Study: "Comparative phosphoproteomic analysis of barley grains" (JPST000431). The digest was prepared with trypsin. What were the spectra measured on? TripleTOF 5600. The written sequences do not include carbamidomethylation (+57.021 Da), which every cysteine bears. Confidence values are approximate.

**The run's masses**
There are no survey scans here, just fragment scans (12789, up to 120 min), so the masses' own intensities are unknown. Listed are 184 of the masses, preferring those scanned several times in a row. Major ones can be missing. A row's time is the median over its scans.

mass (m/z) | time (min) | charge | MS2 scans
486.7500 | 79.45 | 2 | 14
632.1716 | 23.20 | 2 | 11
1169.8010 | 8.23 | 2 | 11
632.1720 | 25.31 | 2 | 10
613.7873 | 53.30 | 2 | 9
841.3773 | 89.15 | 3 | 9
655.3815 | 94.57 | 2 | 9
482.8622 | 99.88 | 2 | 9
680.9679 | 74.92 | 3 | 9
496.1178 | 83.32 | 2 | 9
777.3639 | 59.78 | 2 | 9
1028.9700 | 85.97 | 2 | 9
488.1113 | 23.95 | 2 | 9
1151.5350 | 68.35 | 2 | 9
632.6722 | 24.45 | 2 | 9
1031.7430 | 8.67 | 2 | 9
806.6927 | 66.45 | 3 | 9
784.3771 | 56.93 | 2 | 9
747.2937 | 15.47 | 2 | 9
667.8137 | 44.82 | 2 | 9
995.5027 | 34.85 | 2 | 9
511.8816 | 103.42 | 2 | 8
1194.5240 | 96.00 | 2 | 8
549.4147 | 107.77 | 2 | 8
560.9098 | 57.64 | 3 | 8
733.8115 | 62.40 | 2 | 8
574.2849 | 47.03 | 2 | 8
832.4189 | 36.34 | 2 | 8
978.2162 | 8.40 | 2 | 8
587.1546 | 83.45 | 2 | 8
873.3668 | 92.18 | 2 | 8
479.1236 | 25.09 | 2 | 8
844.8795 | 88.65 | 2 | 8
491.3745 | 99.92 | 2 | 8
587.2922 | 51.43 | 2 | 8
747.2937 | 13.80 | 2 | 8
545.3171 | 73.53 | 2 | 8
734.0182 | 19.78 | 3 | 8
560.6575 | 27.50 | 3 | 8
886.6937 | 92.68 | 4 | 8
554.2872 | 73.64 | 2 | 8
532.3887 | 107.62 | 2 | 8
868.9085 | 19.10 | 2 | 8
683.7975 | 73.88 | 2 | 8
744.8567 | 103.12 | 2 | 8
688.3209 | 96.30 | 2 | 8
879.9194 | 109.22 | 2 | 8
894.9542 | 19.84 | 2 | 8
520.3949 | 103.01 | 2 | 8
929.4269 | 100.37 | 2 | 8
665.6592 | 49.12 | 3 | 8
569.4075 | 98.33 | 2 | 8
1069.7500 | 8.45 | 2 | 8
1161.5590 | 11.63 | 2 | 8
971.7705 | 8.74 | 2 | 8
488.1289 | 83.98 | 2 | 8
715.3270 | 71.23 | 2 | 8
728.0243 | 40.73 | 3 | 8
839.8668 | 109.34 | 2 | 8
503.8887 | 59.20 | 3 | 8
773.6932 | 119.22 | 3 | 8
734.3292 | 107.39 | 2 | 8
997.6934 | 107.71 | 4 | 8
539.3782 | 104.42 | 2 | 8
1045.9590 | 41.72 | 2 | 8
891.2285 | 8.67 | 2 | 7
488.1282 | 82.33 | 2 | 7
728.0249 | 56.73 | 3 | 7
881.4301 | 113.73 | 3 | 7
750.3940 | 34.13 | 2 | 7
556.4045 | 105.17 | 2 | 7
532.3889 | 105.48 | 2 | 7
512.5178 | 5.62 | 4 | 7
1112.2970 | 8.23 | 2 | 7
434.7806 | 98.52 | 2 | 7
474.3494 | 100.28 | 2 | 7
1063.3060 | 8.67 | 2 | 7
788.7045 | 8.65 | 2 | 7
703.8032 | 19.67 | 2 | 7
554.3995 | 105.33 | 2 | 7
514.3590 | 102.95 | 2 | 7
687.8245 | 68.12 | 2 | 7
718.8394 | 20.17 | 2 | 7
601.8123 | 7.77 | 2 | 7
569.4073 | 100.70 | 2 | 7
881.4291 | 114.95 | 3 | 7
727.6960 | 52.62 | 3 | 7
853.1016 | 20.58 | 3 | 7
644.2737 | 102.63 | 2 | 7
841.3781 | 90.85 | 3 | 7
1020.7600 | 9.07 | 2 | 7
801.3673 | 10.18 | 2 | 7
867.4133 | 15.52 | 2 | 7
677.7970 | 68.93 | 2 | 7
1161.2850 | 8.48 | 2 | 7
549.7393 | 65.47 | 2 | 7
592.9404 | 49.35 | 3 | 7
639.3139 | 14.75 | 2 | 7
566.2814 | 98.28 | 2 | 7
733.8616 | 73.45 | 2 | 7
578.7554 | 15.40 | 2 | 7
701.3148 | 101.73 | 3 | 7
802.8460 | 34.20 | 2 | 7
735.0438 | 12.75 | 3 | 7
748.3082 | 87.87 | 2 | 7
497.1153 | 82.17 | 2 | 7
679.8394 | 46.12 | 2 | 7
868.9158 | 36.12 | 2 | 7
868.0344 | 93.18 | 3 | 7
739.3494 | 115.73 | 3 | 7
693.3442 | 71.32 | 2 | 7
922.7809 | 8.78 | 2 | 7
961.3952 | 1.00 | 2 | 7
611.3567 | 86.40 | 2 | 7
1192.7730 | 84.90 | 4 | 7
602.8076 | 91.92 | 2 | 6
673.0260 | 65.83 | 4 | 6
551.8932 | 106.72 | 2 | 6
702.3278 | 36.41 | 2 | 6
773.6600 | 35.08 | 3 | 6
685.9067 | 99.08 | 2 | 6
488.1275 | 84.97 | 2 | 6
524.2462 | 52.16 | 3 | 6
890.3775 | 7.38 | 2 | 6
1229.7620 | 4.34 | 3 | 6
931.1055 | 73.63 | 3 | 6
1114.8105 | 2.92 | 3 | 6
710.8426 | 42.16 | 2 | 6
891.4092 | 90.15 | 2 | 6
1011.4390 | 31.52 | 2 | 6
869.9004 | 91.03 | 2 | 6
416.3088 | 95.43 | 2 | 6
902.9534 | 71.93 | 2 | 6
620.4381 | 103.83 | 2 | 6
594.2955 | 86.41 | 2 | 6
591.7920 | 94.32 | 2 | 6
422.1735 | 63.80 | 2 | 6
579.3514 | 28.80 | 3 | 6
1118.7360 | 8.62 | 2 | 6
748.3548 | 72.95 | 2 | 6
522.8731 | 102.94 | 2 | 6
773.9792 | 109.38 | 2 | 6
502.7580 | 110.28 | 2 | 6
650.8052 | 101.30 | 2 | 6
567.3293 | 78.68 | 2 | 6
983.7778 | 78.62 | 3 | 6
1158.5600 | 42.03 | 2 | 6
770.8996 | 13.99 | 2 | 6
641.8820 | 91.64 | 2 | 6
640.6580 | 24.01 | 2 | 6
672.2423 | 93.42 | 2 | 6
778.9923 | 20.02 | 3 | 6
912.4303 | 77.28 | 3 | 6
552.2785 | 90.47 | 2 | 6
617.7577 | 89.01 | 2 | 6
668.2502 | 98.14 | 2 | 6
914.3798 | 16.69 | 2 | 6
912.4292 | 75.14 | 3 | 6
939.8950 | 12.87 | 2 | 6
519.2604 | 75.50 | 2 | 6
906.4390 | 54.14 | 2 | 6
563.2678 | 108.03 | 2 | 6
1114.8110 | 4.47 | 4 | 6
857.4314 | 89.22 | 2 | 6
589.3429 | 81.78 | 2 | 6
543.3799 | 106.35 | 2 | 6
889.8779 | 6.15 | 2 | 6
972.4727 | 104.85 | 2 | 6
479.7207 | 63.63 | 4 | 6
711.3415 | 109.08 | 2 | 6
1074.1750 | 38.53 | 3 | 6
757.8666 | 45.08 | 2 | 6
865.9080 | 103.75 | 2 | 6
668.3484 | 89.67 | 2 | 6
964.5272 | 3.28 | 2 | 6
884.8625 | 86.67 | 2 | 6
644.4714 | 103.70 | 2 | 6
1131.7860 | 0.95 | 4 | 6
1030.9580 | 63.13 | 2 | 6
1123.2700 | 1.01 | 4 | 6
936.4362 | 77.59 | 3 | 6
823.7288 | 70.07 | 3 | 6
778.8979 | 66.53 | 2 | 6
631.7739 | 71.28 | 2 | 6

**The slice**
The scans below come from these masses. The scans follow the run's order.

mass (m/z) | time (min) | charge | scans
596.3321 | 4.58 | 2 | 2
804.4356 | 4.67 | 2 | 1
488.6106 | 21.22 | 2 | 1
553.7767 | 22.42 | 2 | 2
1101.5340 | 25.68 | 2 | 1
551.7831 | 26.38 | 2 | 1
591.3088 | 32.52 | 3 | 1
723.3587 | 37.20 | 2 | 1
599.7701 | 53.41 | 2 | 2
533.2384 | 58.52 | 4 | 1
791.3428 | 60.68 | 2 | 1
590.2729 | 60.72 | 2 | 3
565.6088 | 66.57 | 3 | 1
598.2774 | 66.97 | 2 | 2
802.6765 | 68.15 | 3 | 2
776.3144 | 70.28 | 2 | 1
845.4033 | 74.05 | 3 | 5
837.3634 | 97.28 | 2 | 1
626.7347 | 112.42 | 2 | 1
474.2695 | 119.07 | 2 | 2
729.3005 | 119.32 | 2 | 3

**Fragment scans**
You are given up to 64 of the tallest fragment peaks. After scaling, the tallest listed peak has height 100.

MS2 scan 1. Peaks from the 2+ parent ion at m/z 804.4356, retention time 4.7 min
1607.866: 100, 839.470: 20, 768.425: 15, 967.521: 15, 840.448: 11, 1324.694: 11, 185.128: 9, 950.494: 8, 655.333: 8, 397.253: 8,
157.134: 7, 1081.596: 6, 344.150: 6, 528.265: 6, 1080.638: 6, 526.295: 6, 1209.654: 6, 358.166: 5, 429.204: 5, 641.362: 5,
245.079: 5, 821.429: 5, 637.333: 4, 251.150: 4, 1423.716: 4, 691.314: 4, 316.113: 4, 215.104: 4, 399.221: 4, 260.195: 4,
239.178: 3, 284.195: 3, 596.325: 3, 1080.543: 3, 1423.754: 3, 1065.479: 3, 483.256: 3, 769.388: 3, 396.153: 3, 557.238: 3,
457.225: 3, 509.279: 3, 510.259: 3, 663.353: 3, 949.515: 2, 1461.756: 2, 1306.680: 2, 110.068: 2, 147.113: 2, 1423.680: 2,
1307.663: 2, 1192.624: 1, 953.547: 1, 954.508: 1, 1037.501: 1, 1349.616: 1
Interpreted peaks:
y1	147.113
y2	260.195
y3	397.253
y4	526.295
y5	655.333
y6	768.425
y7	839.470
y8	967.521
y10	1209.654
y11	1324.694
y12	1423.754
b2	185.128
b3	284.195
b4	399.221
b5	528.265
b6	641.362
b8	840.448
b9	953.547
b13	1461.756
y4-NH3	509.279
y5-H2O	637.333
y8-H2O	949.515
y8-NH3	950.494
y10-NH3	1192.624
y10-H2O(2+)	596.325
y11-H2O	1306.680
y11-NH3	1307.663
b5-H2O	510.259
a2	157.134
prec	1607.866
internal VD	215.104
internal DE	245.079
internal HL	251.150
internal EEH	396.153
Leading candidate: ALVDELQALEEHLK
Estimated confidence: 99%

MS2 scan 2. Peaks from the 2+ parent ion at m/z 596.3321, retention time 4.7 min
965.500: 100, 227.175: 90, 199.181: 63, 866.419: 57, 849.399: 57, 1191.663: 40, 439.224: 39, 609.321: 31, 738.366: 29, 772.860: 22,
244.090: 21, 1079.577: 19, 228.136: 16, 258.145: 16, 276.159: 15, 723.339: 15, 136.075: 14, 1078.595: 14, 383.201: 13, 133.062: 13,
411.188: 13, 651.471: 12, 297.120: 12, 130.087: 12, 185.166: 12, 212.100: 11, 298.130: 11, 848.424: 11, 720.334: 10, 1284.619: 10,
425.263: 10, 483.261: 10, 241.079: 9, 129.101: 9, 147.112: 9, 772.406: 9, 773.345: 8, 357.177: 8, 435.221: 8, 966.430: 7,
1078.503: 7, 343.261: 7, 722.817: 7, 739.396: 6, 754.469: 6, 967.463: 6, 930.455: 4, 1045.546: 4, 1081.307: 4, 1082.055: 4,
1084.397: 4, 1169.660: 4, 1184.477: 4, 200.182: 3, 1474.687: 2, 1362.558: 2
Interpreted peaks:
y1	147.112
y2	276.159
y3	439.224
y5	609.321
y6	738.366
y7	866.419
y8	965.500
y9	1078.595
b2	227.175
b9	1045.546
y1-H2O	129.101
y1-NH3	130.087
y2-H2O	258.145
y7-H2O	848.424
y7-NH3	849.399
a2	199.181
prec	1191.663
internal VQ	228.136
internal VQE	357.177
imm(Y)	136.075
Leading candidate: ILVQEGIYEK
Estimated confidence: 99%

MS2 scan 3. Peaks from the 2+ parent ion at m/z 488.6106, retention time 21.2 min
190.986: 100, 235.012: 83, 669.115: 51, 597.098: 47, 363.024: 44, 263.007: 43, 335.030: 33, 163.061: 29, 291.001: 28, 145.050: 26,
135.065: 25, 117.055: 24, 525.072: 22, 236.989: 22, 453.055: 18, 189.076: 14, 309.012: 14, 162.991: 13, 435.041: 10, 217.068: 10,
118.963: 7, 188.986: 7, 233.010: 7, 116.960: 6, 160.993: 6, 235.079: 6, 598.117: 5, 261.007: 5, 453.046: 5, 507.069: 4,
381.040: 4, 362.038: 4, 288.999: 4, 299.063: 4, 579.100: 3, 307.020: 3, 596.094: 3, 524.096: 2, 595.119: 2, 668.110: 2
Interpreted peaks: no ion series assigned
Leading candidate: unassigned

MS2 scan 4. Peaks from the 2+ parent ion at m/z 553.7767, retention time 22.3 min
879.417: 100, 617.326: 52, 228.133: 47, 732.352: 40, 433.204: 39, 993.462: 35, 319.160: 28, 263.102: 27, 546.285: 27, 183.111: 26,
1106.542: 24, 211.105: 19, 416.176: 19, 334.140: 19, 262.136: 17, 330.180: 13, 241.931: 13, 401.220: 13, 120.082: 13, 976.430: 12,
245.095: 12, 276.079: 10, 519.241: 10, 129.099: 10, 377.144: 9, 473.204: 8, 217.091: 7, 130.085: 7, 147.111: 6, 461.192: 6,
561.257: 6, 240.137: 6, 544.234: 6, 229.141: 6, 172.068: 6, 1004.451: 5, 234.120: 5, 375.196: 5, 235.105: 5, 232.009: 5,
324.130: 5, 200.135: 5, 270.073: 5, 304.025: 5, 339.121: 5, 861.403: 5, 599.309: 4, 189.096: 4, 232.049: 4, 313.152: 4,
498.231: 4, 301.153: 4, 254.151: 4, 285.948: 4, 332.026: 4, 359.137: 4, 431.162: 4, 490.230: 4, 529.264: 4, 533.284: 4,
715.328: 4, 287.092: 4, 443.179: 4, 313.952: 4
Interpreted peaks:
y1	147.111
y2	262.136
y3	319.160
y4	433.204
y5	546.285
y6	617.326
y7	732.352
y8	879.417
y9	993.462
b2	228.133
b3	375.196
b4	490.230
b5	561.257
y1-NH3	130.085
y3-H2O	301.153
y4-NH3	416.176
y5-NH3	529.264
y6-H2O	599.309
y7-NH3	715.328
y8-H2O	861.403
y9-NH3	976.430
b2-NH3	211.105
b4-NH3	473.204
b5-NH3	544.234
prec	1106.542
internal FD-CO	235.105
internal FD	263.102
internal FDA	334.140
internal NFD	377.144
imm(F)	120.082
Leading candidate: LNFDALNGDK
Estimated confidence: 99%

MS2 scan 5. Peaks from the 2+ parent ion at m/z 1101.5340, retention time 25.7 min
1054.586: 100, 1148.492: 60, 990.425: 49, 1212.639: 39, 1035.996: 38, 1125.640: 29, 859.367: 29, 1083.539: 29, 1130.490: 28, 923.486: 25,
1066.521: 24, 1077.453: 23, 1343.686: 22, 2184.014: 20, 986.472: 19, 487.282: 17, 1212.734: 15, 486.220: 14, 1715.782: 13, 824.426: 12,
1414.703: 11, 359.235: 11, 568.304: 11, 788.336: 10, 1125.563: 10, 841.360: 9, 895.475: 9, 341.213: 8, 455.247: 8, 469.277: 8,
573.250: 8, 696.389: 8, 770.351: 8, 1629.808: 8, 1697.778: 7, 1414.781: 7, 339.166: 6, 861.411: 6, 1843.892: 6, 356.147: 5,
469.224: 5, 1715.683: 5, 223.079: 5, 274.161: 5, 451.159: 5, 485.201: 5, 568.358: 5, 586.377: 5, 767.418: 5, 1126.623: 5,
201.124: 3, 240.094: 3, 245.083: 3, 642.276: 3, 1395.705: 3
Interpreted peaks:
y3	359.235
y4	487.282
y9	1054.586
y11	1212.639
y12	1343.686
y13	1414.703
y15	1629.808
b4	486.220
b5	573.250
b7	788.336
b8	859.367
b9	990.425
b10	1077.453
b11	1148.492
b16	1715.782
y4-H2O	469.277
b6-H2O	642.276
b8-H2O	841.360
b11-H2O	1130.490
b16-H2O	1697.778
a2	201.124
internal PEE	356.147
Leading candidate: DLEQSSQAMSAPEELVQQVL
Estimated confidence: 90%

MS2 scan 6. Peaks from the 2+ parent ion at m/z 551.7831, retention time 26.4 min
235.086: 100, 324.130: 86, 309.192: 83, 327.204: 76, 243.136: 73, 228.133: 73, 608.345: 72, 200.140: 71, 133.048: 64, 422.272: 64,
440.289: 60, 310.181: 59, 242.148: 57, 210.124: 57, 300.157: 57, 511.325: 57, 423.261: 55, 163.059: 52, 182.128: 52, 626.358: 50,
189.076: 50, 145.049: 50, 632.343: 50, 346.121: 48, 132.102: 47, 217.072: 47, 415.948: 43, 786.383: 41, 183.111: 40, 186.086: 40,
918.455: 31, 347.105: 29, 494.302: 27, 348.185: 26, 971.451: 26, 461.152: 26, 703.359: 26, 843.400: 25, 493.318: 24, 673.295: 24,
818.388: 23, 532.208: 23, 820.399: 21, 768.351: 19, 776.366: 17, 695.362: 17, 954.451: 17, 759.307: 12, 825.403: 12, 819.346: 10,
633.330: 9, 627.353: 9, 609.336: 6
Interpreted peaks:
y1	132.102
y7	776.366
b2	228.133
b3	327.204
b4	440.289
b5	511.325
b6	626.358
b7	786.383
b8	843.400
b9	971.451
y2-H2O	242.148
y2-NH3	243.136
y3-NH3	300.157
b2-H2O	210.124
b3-H2O	309.192
b3-NH3	310.181
b4-H2O	422.272
b4-NH3	423.261
b5-H2O	493.318
b5-NH3	494.302
b6-H2O	608.345
b6-NH3	609.336
b8-H2O	825.403
b9-NH3	954.451
a2	200.140
internal GQ	186.086
internal CGQ	346.121
internal ADC	347.105
Leading candidate: QVVIADCGQL
Estimated confidence: 99%

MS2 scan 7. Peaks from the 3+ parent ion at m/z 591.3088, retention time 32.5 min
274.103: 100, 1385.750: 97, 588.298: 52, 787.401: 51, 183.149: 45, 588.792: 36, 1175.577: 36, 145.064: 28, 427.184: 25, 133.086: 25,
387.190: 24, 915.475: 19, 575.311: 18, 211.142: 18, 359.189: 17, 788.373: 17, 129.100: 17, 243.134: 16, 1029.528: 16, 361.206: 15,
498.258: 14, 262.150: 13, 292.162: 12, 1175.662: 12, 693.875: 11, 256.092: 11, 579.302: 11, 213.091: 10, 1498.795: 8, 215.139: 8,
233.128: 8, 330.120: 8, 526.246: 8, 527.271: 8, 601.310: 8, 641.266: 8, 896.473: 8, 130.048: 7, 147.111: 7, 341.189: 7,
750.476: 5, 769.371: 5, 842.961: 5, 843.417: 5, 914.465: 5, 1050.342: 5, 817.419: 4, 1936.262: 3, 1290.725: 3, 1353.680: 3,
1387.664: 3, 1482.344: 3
Interpreted peaks:
y1	147.111
y3	361.206
y5	575.311
y8	915.475
y10	1175.577
y10(2+)	588.298
y12	1385.750
y13	1498.795
b3	274.103
b4	387.190
y1-H2O	129.100
y7-H2O	769.371
y10-H2O(2+)	579.302
b3-H2O	256.092
a4	359.189
internal IP-CO	183.149
internal IP	211.142
internal EI-CO	215.139
internal EI	243.134
internal YK	292.162
internal PDVD	427.184
internal PDVDV	526.246
Leading candidate: SGEIPIPYKPDVDVDK
Estimated confidence: 90%

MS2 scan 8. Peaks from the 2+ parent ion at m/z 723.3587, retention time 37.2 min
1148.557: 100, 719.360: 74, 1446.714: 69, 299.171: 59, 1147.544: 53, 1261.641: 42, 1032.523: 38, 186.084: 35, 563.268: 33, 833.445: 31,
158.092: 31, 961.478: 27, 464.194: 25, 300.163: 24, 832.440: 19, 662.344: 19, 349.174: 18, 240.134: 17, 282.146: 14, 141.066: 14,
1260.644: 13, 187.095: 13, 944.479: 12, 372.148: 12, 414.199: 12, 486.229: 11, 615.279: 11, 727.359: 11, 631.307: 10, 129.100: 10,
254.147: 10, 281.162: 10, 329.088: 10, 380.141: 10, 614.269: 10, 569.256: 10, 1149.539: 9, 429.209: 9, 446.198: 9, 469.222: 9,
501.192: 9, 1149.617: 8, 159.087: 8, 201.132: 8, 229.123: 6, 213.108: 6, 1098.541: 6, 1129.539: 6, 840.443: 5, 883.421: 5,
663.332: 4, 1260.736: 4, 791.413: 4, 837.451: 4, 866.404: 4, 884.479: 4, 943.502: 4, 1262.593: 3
Interpreted peaks:
y3	349.174
y4	464.194
y5	563.268
y6	662.344
y7	719.360
y8	832.440
y9	961.478
y10	1032.523
y11	1147.544
y12	1260.644
b2	186.084
b3	299.171
b4	414.199
b6	614.269
b7	727.359
y11-H2O	1129.539
b3-H2O	281.162
b3-NH3	282.146
a2	158.092
Leading candidate: NAIDAELGVVDSDK
Estimated confidence: 99%

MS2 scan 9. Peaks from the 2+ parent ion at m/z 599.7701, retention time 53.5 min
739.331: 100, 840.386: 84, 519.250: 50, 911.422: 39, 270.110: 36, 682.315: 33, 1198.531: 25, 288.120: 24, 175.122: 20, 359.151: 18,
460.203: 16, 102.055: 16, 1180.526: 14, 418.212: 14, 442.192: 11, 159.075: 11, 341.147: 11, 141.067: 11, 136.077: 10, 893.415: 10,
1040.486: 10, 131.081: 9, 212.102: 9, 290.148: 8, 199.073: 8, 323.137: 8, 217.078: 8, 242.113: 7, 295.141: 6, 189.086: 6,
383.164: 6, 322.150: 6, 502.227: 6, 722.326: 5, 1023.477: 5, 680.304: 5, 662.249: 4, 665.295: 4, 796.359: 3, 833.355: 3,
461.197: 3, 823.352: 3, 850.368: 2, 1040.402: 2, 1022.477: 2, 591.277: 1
Interpreted peaks:
y1	175.122
y2	290.148
y3	418.212
y4	519.250
y5	682.315
y6	739.331
y7	840.386
y8	911.422
b2	159.075
b3	288.120
b4	359.151
b5	460.203
y4-NH3	502.227
y5-NH3	665.295
y7-NH3	823.352
y8-H2O	893.415
b2-H2O	141.067
b3-H2O	270.110
b4-H2O	341.147
b5-H2O	442.192
a2	131.081
prec	1198.531
imm(E)	102.055
imm(Y)	136.077
Leading candidate: ASEATGYTQDR
Estimated confidence: 99%

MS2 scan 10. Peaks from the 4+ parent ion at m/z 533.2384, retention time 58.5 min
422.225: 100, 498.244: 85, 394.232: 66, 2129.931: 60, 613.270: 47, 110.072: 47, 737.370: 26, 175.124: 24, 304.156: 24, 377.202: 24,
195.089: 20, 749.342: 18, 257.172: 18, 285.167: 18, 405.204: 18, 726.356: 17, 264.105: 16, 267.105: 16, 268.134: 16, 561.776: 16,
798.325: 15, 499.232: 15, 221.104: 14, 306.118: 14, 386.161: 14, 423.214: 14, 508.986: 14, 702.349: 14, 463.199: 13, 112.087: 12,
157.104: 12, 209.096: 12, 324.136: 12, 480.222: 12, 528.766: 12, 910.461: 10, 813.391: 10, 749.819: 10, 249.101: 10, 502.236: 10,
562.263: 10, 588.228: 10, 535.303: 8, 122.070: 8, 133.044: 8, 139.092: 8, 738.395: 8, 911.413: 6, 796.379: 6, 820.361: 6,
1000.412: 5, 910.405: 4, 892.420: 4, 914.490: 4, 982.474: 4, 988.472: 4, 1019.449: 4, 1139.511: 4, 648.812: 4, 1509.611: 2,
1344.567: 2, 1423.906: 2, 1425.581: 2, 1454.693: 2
Interpreted peaks:
y2	304.156
y4	498.244
y5	613.270
y6	726.356
y7	813.391
y13(2+)	798.325
b2	285.167
b3	422.225
b4	535.303
b6	737.370
y3-H2O	423.214
y8-H2O	892.420
y13-H3PO4(2+)	749.342
b3-NH3	405.204
b9-H3PO4(2+)	561.776
b14-H3PO4(2+)	796.379
a2	257.172
a3	394.232
prec	2129.931
internal GH	195.089
imm(H)	110.072
imm(R-NH3)	112.087
imm(C(cam))	133.044
Leading candidate: RQHISDCRS(+79.97)PSLDGHER
Estimated confidence: 95%

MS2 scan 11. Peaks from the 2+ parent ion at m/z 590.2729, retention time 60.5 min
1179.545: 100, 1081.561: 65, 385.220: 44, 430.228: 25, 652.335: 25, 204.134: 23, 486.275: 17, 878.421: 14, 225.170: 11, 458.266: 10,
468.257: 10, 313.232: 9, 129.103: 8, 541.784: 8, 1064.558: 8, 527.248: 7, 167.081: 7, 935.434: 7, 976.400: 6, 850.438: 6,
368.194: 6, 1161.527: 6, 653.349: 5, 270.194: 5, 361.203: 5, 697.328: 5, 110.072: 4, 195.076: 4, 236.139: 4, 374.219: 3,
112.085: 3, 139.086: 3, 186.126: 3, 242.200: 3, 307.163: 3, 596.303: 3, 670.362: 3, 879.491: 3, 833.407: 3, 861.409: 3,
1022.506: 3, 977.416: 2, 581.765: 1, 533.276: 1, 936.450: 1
Interpreted peaks:
y2	204.134
y4	430.228
b2	270.194
b3	385.220
b4	486.275
b8	976.400
y1-H2O	129.103
y6-H3PO4	596.303
b3-NH3	368.194
b4-H2O	468.257
b6-H3PO4	652.335
b8-H3PO4	878.421
a2	242.200
prec-NH3(2+)	581.765
prec	1179.545
Leading candidate: RLDTPS(+79.97)PEGK
Estimated confidence: 95%

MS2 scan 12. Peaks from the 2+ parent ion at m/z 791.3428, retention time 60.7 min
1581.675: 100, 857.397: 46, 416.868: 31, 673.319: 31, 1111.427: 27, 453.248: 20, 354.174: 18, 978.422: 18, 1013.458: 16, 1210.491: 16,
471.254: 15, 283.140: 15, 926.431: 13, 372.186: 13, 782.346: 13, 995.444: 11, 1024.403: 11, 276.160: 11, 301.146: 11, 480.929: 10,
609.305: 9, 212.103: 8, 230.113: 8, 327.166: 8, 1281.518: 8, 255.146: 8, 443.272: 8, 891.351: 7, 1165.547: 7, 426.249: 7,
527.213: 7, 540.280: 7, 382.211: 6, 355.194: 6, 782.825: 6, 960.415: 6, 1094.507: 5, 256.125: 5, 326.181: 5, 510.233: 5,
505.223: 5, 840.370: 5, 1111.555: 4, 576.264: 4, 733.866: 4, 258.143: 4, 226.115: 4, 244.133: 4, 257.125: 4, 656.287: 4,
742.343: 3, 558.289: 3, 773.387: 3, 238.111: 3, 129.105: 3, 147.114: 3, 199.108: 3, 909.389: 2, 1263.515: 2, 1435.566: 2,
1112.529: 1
Interpreted peaks:
y1	147.114
y2	276.160
y4	505.223
y5	576.264
y6	673.319
y8	857.397
y9	1024.403
y10	1111.427
y11	1210.491
y12	1281.518
b3	230.113
b4	301.146
b5	372.186
b6	471.254
b7	558.289
b10	909.389
b15	1435.566
y2-H2O	258.143
y6-NH3	656.287
y8-NH3	840.370
y9-H3PO4	926.431
y10-H3PO4	1013.458
y11-H3PO4	1112.529
y12-H2O	1263.515
b3-H2O	212.103
b4-H2O	283.140
b5-H2O	354.174
b6-H2O	453.248
b7-H2O	540.280
b10-H2O	891.351
prec-H3PO4(2+)	742.343
prec-H2O(2+)	782.346
prec-NH3(2+)	782.825
prec	1581.675
Leading candidate: AGTAAVSS(+79.97)PSPANDEK
Estimated confidence: 99%

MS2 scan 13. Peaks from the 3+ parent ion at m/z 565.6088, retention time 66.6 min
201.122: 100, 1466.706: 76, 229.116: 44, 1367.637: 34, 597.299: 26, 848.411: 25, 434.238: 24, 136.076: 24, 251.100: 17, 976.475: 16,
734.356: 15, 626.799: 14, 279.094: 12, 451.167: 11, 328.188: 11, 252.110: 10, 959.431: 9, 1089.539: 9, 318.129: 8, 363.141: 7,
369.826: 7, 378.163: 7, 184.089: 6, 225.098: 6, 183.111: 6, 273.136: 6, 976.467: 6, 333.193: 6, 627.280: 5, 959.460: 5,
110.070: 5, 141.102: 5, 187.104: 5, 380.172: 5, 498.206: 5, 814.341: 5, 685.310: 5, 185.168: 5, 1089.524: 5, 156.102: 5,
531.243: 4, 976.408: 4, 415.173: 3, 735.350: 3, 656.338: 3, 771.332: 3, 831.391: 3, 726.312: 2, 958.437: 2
Interpreted peaks:
y3	333.193
y4	434.238
y5	597.299
y6	734.356
y7	848.411
y8	976.467
y9	1089.539
y10(2+)	626.799
y11	1367.637
y12	1466.706
b2	229.116
b3	328.188
y8-H2O	958.437
y8-NH3	959.431
a2	201.122
internal NH	252.110
internal NHY	415.173
imm(H)	110.070
imm(Y)	136.076
Leading candidate: DLVDYIQNHYTASR
Estimated confidence: 99%

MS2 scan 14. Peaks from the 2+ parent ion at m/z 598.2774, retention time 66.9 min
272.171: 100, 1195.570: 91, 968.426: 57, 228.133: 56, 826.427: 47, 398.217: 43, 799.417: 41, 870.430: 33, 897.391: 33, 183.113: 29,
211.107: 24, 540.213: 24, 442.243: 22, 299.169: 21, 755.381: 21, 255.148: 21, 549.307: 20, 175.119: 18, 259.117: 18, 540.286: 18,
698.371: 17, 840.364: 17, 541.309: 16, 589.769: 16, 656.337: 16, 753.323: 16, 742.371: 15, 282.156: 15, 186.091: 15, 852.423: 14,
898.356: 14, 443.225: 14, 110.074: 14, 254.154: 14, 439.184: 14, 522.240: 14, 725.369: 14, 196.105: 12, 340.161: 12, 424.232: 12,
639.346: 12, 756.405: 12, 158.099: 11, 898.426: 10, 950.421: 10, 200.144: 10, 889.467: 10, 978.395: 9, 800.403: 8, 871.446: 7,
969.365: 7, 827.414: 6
Interpreted peaks:
y1	175.119
y2	272.171
y4	540.213
y6	753.323
y7	840.364
y8	897.391
y9	968.426
b2	228.133
b3	299.169
b5	443.225
b7	656.337
y2-NH3	255.148
y4-H3PO4	442.243
y5-H3PO4	541.309
y7-H3PO4	742.371
y8-H3PO4	799.417
y9-H3PO4	870.430
y9-H2O	950.421
b2-NH3	211.107
prec-NH3(2+)	589.769
Leading candidate: LNAGSNVTS(+79.97)PR
Estimated confidence: 95%

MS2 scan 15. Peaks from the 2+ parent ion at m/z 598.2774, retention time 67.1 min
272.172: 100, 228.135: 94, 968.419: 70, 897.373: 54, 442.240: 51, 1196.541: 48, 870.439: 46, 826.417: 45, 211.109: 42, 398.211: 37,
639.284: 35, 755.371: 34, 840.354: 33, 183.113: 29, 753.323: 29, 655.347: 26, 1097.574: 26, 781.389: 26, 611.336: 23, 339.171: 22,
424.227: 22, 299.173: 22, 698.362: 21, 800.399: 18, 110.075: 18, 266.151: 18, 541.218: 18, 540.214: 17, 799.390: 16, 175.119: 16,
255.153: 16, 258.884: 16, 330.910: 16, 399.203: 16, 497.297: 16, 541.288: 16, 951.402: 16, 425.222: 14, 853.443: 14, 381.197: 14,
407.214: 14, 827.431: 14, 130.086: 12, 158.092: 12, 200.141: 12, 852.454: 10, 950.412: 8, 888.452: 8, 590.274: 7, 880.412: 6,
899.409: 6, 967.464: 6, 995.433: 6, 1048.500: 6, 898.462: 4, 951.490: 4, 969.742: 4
The same precursor as scan 14 and at about the same time. Recurring here: scan 14's b3, y1, y2, y4, y6, y7, y8 and y9.
Interpreted peaks:
y1	175.119
y2	272.172
y4	540.214
y5	639.284
y6	753.323
y7	840.354
y8	897.373
y9	968.419
b2	228.135
b3	299.173
y1-NH3	158.092
y4-H3PO4	442.240
y6-H3PO4	655.347
y8-H3PO4	799.390
y9-H3PO4	870.439
y9-H2O	950.412
y9-NH3	951.402
b2-NH3	211.109
b4-NH3	339.171
b5-H2O	425.222
b9-H3PO4	826.417
a2	200.141
Leading candidate: LNAGSNVTS(+79.97)PR
Estimated confidence: 95%

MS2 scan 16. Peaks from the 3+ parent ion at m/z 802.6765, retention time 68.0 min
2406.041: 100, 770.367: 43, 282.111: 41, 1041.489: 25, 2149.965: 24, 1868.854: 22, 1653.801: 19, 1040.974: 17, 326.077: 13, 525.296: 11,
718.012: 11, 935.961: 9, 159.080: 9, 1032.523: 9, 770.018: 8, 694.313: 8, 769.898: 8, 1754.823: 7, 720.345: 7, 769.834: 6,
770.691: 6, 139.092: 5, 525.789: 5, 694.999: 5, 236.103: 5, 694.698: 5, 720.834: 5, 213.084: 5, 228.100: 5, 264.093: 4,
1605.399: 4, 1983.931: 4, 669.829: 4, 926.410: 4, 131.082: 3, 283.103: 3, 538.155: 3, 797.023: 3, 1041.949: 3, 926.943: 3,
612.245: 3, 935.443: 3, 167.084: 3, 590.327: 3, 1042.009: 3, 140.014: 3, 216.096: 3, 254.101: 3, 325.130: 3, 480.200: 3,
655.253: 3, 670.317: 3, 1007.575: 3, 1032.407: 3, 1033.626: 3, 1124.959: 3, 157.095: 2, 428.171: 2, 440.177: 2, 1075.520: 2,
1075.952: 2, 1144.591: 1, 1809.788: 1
Interpreted peaks:
y11(2+)	669.829
y12(2+)	720.345
y14	1653.801
y15	1754.823
y16	1868.854
y17	1983.931
y18(2+)	1040.974
b3	326.077
b5	538.155
y9-NH3	1032.523
y16-NH3(2+)	926.410
y19-H3PO4	2149.965
b3-H3PO4	228.100
b5-H3PO4	440.177
a2	131.082
prec-H3PO4(3+)	770.018
Leading candidate: SAS(+79.97)PDNTDVTCEPTGHQTRPR
Estimated confidence: 85%

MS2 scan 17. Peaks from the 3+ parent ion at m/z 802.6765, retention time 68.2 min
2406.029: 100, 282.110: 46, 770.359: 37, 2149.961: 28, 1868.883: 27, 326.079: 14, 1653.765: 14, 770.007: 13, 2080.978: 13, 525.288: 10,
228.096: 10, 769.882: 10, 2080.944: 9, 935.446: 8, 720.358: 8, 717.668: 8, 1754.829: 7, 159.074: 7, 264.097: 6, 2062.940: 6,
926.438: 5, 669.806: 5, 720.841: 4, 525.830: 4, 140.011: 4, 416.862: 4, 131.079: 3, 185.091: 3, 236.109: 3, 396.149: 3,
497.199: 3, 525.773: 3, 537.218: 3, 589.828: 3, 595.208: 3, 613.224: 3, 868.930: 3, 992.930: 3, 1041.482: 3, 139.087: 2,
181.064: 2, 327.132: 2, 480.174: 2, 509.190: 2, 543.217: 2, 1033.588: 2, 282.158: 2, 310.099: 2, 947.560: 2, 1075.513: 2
The same precursor as scan 16 and at about the same time. Recurring here: that scan's b3, y12(2+), y14, y15 and y16.
Interpreted peaks:
y9(2+)	525.288
y12(2+)	720.358
y13(2+)	769.882
y14	1653.765
y15	1754.829
y16	1868.883
y18	2080.944
b2	159.074
b3	326.079
y16-NH3(2+)	926.438
y18-H2O	2062.940
y19-H3PO4	2149.961
b3-H3PO4	228.096
prec-H3PO4(3+)	770.007
prec	2406.029
internal PDN	327.132
Leading candidate: SAS(+79.97)PDNTDVTCEPTGHQTRPR
Estimated confidence: 85%

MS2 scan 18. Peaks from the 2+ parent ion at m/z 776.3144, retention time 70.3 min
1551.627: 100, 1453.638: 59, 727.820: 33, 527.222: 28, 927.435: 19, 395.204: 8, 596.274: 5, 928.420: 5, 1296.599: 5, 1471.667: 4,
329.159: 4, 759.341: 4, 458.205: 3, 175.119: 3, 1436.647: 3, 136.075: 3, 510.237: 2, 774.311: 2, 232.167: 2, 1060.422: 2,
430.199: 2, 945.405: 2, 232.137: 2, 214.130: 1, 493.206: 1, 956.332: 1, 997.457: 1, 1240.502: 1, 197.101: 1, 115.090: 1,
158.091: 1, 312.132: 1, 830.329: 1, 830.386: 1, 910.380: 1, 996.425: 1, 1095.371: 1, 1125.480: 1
Interpreted peaks:
y1	175.119
y3	395.204
y5	596.274
y6	759.341
y7	830.386
y8	927.435
b2	214.130
b3	329.159
b4	458.205
b8	956.332
y1-NH3	158.091
y10-H3PO4	1125.480
y11-H3PO4	1240.502
b2-NH3	197.101
b3-NH3	312.132
b5-H3PO4	527.222
b9-H3PO4	945.405
prec	1551.627
imm(Y)	136.075
Leading candidate: GRDES(+79.97)PAYSNGYR
Estimated confidence: 99%

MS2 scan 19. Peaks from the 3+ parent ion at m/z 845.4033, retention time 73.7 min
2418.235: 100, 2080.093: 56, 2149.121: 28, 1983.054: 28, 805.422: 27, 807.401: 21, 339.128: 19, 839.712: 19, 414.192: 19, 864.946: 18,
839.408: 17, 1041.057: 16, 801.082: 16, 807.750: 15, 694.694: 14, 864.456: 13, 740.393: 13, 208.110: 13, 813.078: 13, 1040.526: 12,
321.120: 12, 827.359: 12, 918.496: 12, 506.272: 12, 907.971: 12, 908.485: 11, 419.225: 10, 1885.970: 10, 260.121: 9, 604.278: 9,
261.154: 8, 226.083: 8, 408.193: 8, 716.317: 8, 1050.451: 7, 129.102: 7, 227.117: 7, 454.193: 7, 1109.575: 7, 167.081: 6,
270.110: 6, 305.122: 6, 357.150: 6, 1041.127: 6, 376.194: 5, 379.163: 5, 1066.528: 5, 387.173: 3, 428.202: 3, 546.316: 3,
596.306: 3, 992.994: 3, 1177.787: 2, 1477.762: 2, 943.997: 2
Interpreted peaks:
y2	261.154
y4	419.225
y9	918.496
y17(2+)	864.456
y18(2+)	907.971
y19	1885.970
y20	1983.054
y21	2080.093
y21(2+)	1040.526
y1-H2O	129.102
y22-H3PO4	2149.121
b3-H2O	270.110
b5-H3PO4	454.193
a3	260.121
prec-H2O(3+)	839.408
prec-NH3(3+)	839.712
Leading candidate: (+42.01)-ASSS(+79.97)PPASSRPPGPFALGLESSANK
Estimated confidence: 55%
Alternatives: (+42.01)-ASS(+79.97)SPPASSRPPGPFALGLESSANK - 20%; (+42.01)-AS(+79.97)SSPPASSRPPGPFALGLESSANK - 15%
The doubt is over which residue is modified.

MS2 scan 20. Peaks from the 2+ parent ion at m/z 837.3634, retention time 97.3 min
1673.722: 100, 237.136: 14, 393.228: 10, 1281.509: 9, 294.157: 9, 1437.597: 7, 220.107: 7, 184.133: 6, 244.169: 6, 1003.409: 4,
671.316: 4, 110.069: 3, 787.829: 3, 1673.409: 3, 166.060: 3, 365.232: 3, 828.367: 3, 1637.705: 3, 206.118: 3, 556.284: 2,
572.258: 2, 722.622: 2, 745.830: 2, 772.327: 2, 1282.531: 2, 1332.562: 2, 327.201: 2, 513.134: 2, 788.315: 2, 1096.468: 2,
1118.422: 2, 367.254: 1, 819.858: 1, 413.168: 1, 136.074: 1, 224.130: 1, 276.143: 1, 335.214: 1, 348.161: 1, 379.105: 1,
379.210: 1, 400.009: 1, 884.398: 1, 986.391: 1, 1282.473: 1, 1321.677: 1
Interpreted peaks:
y2	244.169
y6	772.327
y9	1003.409
y10	1118.422
y11	1281.509
y13	1437.597
y14(2+)	787.829
b2	237.136
b3	294.157
b4	393.228
b5	556.284
b6	671.316
y3-H2O	327.201
y9-NH3	986.391
b3-H2O	276.143
b9-H2O	884.398
a4	365.232
prec-H2O(2+)	828.367
prec	1673.722
imm(H)	110.069
imm(Y)	136.074
Leading candidate: VHGVYDGSSPY(+79.97)STPK
Estimated confidence: 85%
Alternatives: VHGVYDGSSPYST(+79.97)PK - 10%
The doubt is over which residue is modified.

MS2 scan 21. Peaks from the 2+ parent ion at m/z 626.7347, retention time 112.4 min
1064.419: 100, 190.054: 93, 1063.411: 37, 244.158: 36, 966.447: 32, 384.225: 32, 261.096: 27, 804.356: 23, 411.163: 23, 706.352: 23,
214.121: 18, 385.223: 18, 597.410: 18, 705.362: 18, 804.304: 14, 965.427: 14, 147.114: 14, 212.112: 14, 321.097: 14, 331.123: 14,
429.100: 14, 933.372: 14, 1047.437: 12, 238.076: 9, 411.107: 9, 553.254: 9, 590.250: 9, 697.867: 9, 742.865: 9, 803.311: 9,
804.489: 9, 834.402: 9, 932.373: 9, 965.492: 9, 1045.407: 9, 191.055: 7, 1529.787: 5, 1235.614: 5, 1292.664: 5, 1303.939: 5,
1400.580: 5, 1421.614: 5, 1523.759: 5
Interpreted peaks:
y1	147.114
y3	411.163
y8	932.373
y9	1063.411
b1	190.054
b2	321.097
y4-H3PO4	384.225
y7-H3PO4	705.362
y8-H3PO4	834.402
y9-H3PO4	965.427
y9-H2O	1045.407
Leading candidate: (+42.01)-M(+15.99)MESYAAS(+79.97)PK
Estimated confidence: 98%

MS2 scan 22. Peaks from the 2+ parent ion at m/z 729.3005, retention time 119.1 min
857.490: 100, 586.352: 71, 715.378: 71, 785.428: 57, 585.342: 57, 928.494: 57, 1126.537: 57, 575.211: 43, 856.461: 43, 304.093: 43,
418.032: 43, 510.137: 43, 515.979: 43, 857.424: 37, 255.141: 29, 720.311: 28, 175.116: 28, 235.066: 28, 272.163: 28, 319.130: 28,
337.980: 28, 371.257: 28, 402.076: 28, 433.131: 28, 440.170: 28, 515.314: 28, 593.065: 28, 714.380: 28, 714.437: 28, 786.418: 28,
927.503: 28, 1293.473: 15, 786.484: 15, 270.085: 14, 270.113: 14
Interpreted peaks:
y1	175.116
y5	585.342
y6	714.380
y7	785.428
y8	856.461
y9	927.503
b3	402.076
y2-NH3	255.141
y11-NH3	1126.537
b3-H3PO4	304.093
b4-H3PO4	433.131
b6-H3PO4	575.211
prec-H2O(2+)	720.311
Leading candidate: S(+79.97)M(+15.99)SEAAAEAELPR
Estimated confidence: 80%
Alternatives: SM(+15.99)S(+79.97)EAAAEAELPR - 15%
The doubt is over which residue is modified.

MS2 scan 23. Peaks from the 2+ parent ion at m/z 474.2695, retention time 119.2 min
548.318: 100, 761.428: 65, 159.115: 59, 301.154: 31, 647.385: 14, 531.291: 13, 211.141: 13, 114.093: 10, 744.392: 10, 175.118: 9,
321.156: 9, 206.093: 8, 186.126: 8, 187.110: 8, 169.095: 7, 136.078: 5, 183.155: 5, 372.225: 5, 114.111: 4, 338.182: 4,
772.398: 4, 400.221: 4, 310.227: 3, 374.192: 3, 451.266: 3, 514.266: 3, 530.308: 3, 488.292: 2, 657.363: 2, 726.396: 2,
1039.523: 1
Interpreted peaks:
y1	175.118
y2	338.182
y3	451.266
y4	548.318
y5	647.385
y6	761.428
b2	187.110
b3	301.154
b4	400.221
y2-NH3	321.156
y4-H2O	530.308
y4-NH3	531.291
b2-H2O	169.095
a2	159.115
a4	372.225
imm(Y)	136.078
Leading candidate: SVNVPLYR
Estimated confidence: 99%

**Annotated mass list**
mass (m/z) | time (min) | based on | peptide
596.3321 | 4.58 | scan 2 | ILVQEGIYEK
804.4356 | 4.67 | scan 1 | ALVDELQALEEHLK
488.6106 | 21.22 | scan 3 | unknown
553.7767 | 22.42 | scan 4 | LNFDALNGDK
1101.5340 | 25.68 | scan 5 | DLEQSSQAMSAPEELVQQVL
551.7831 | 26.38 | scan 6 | QVVIADCGQL
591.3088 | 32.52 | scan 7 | SGEIPIPYKPDVDVDK
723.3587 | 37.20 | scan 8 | NAIDAELGVVDSDK
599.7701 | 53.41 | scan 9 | ASEATGYTQDR
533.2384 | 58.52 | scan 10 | RQHISDCRS(+79.97)PSLDGHER
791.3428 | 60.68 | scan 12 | AGTAAVSS(+79.97)PSPANDEK
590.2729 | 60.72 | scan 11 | RLDTPS(+79.97)PEGK
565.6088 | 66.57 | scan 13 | DLVDYIQNHYTASR
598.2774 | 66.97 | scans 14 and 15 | LNAGSNVTS(+79.97)PR
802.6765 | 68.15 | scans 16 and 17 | SAS(+79.97)PDNTDVTCEPTGHQTRPR
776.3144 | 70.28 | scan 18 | GRDES(+79.97)PAYSNGYR
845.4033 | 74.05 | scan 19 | (+42.01)-ASSS(+79.97)PPASSRPPGPFALGLESSANK (site uncertain)
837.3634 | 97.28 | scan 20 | VHGVYDGSSPY(+79.97)STPK (site uncertain)
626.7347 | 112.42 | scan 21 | (+42.01)-M(+15.99)MESYAAS(+79.97)PK
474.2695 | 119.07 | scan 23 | SVNVPLYR
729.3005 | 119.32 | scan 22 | S(+79.97)M(+15.99)SEAAAEAELPR (site uncertain)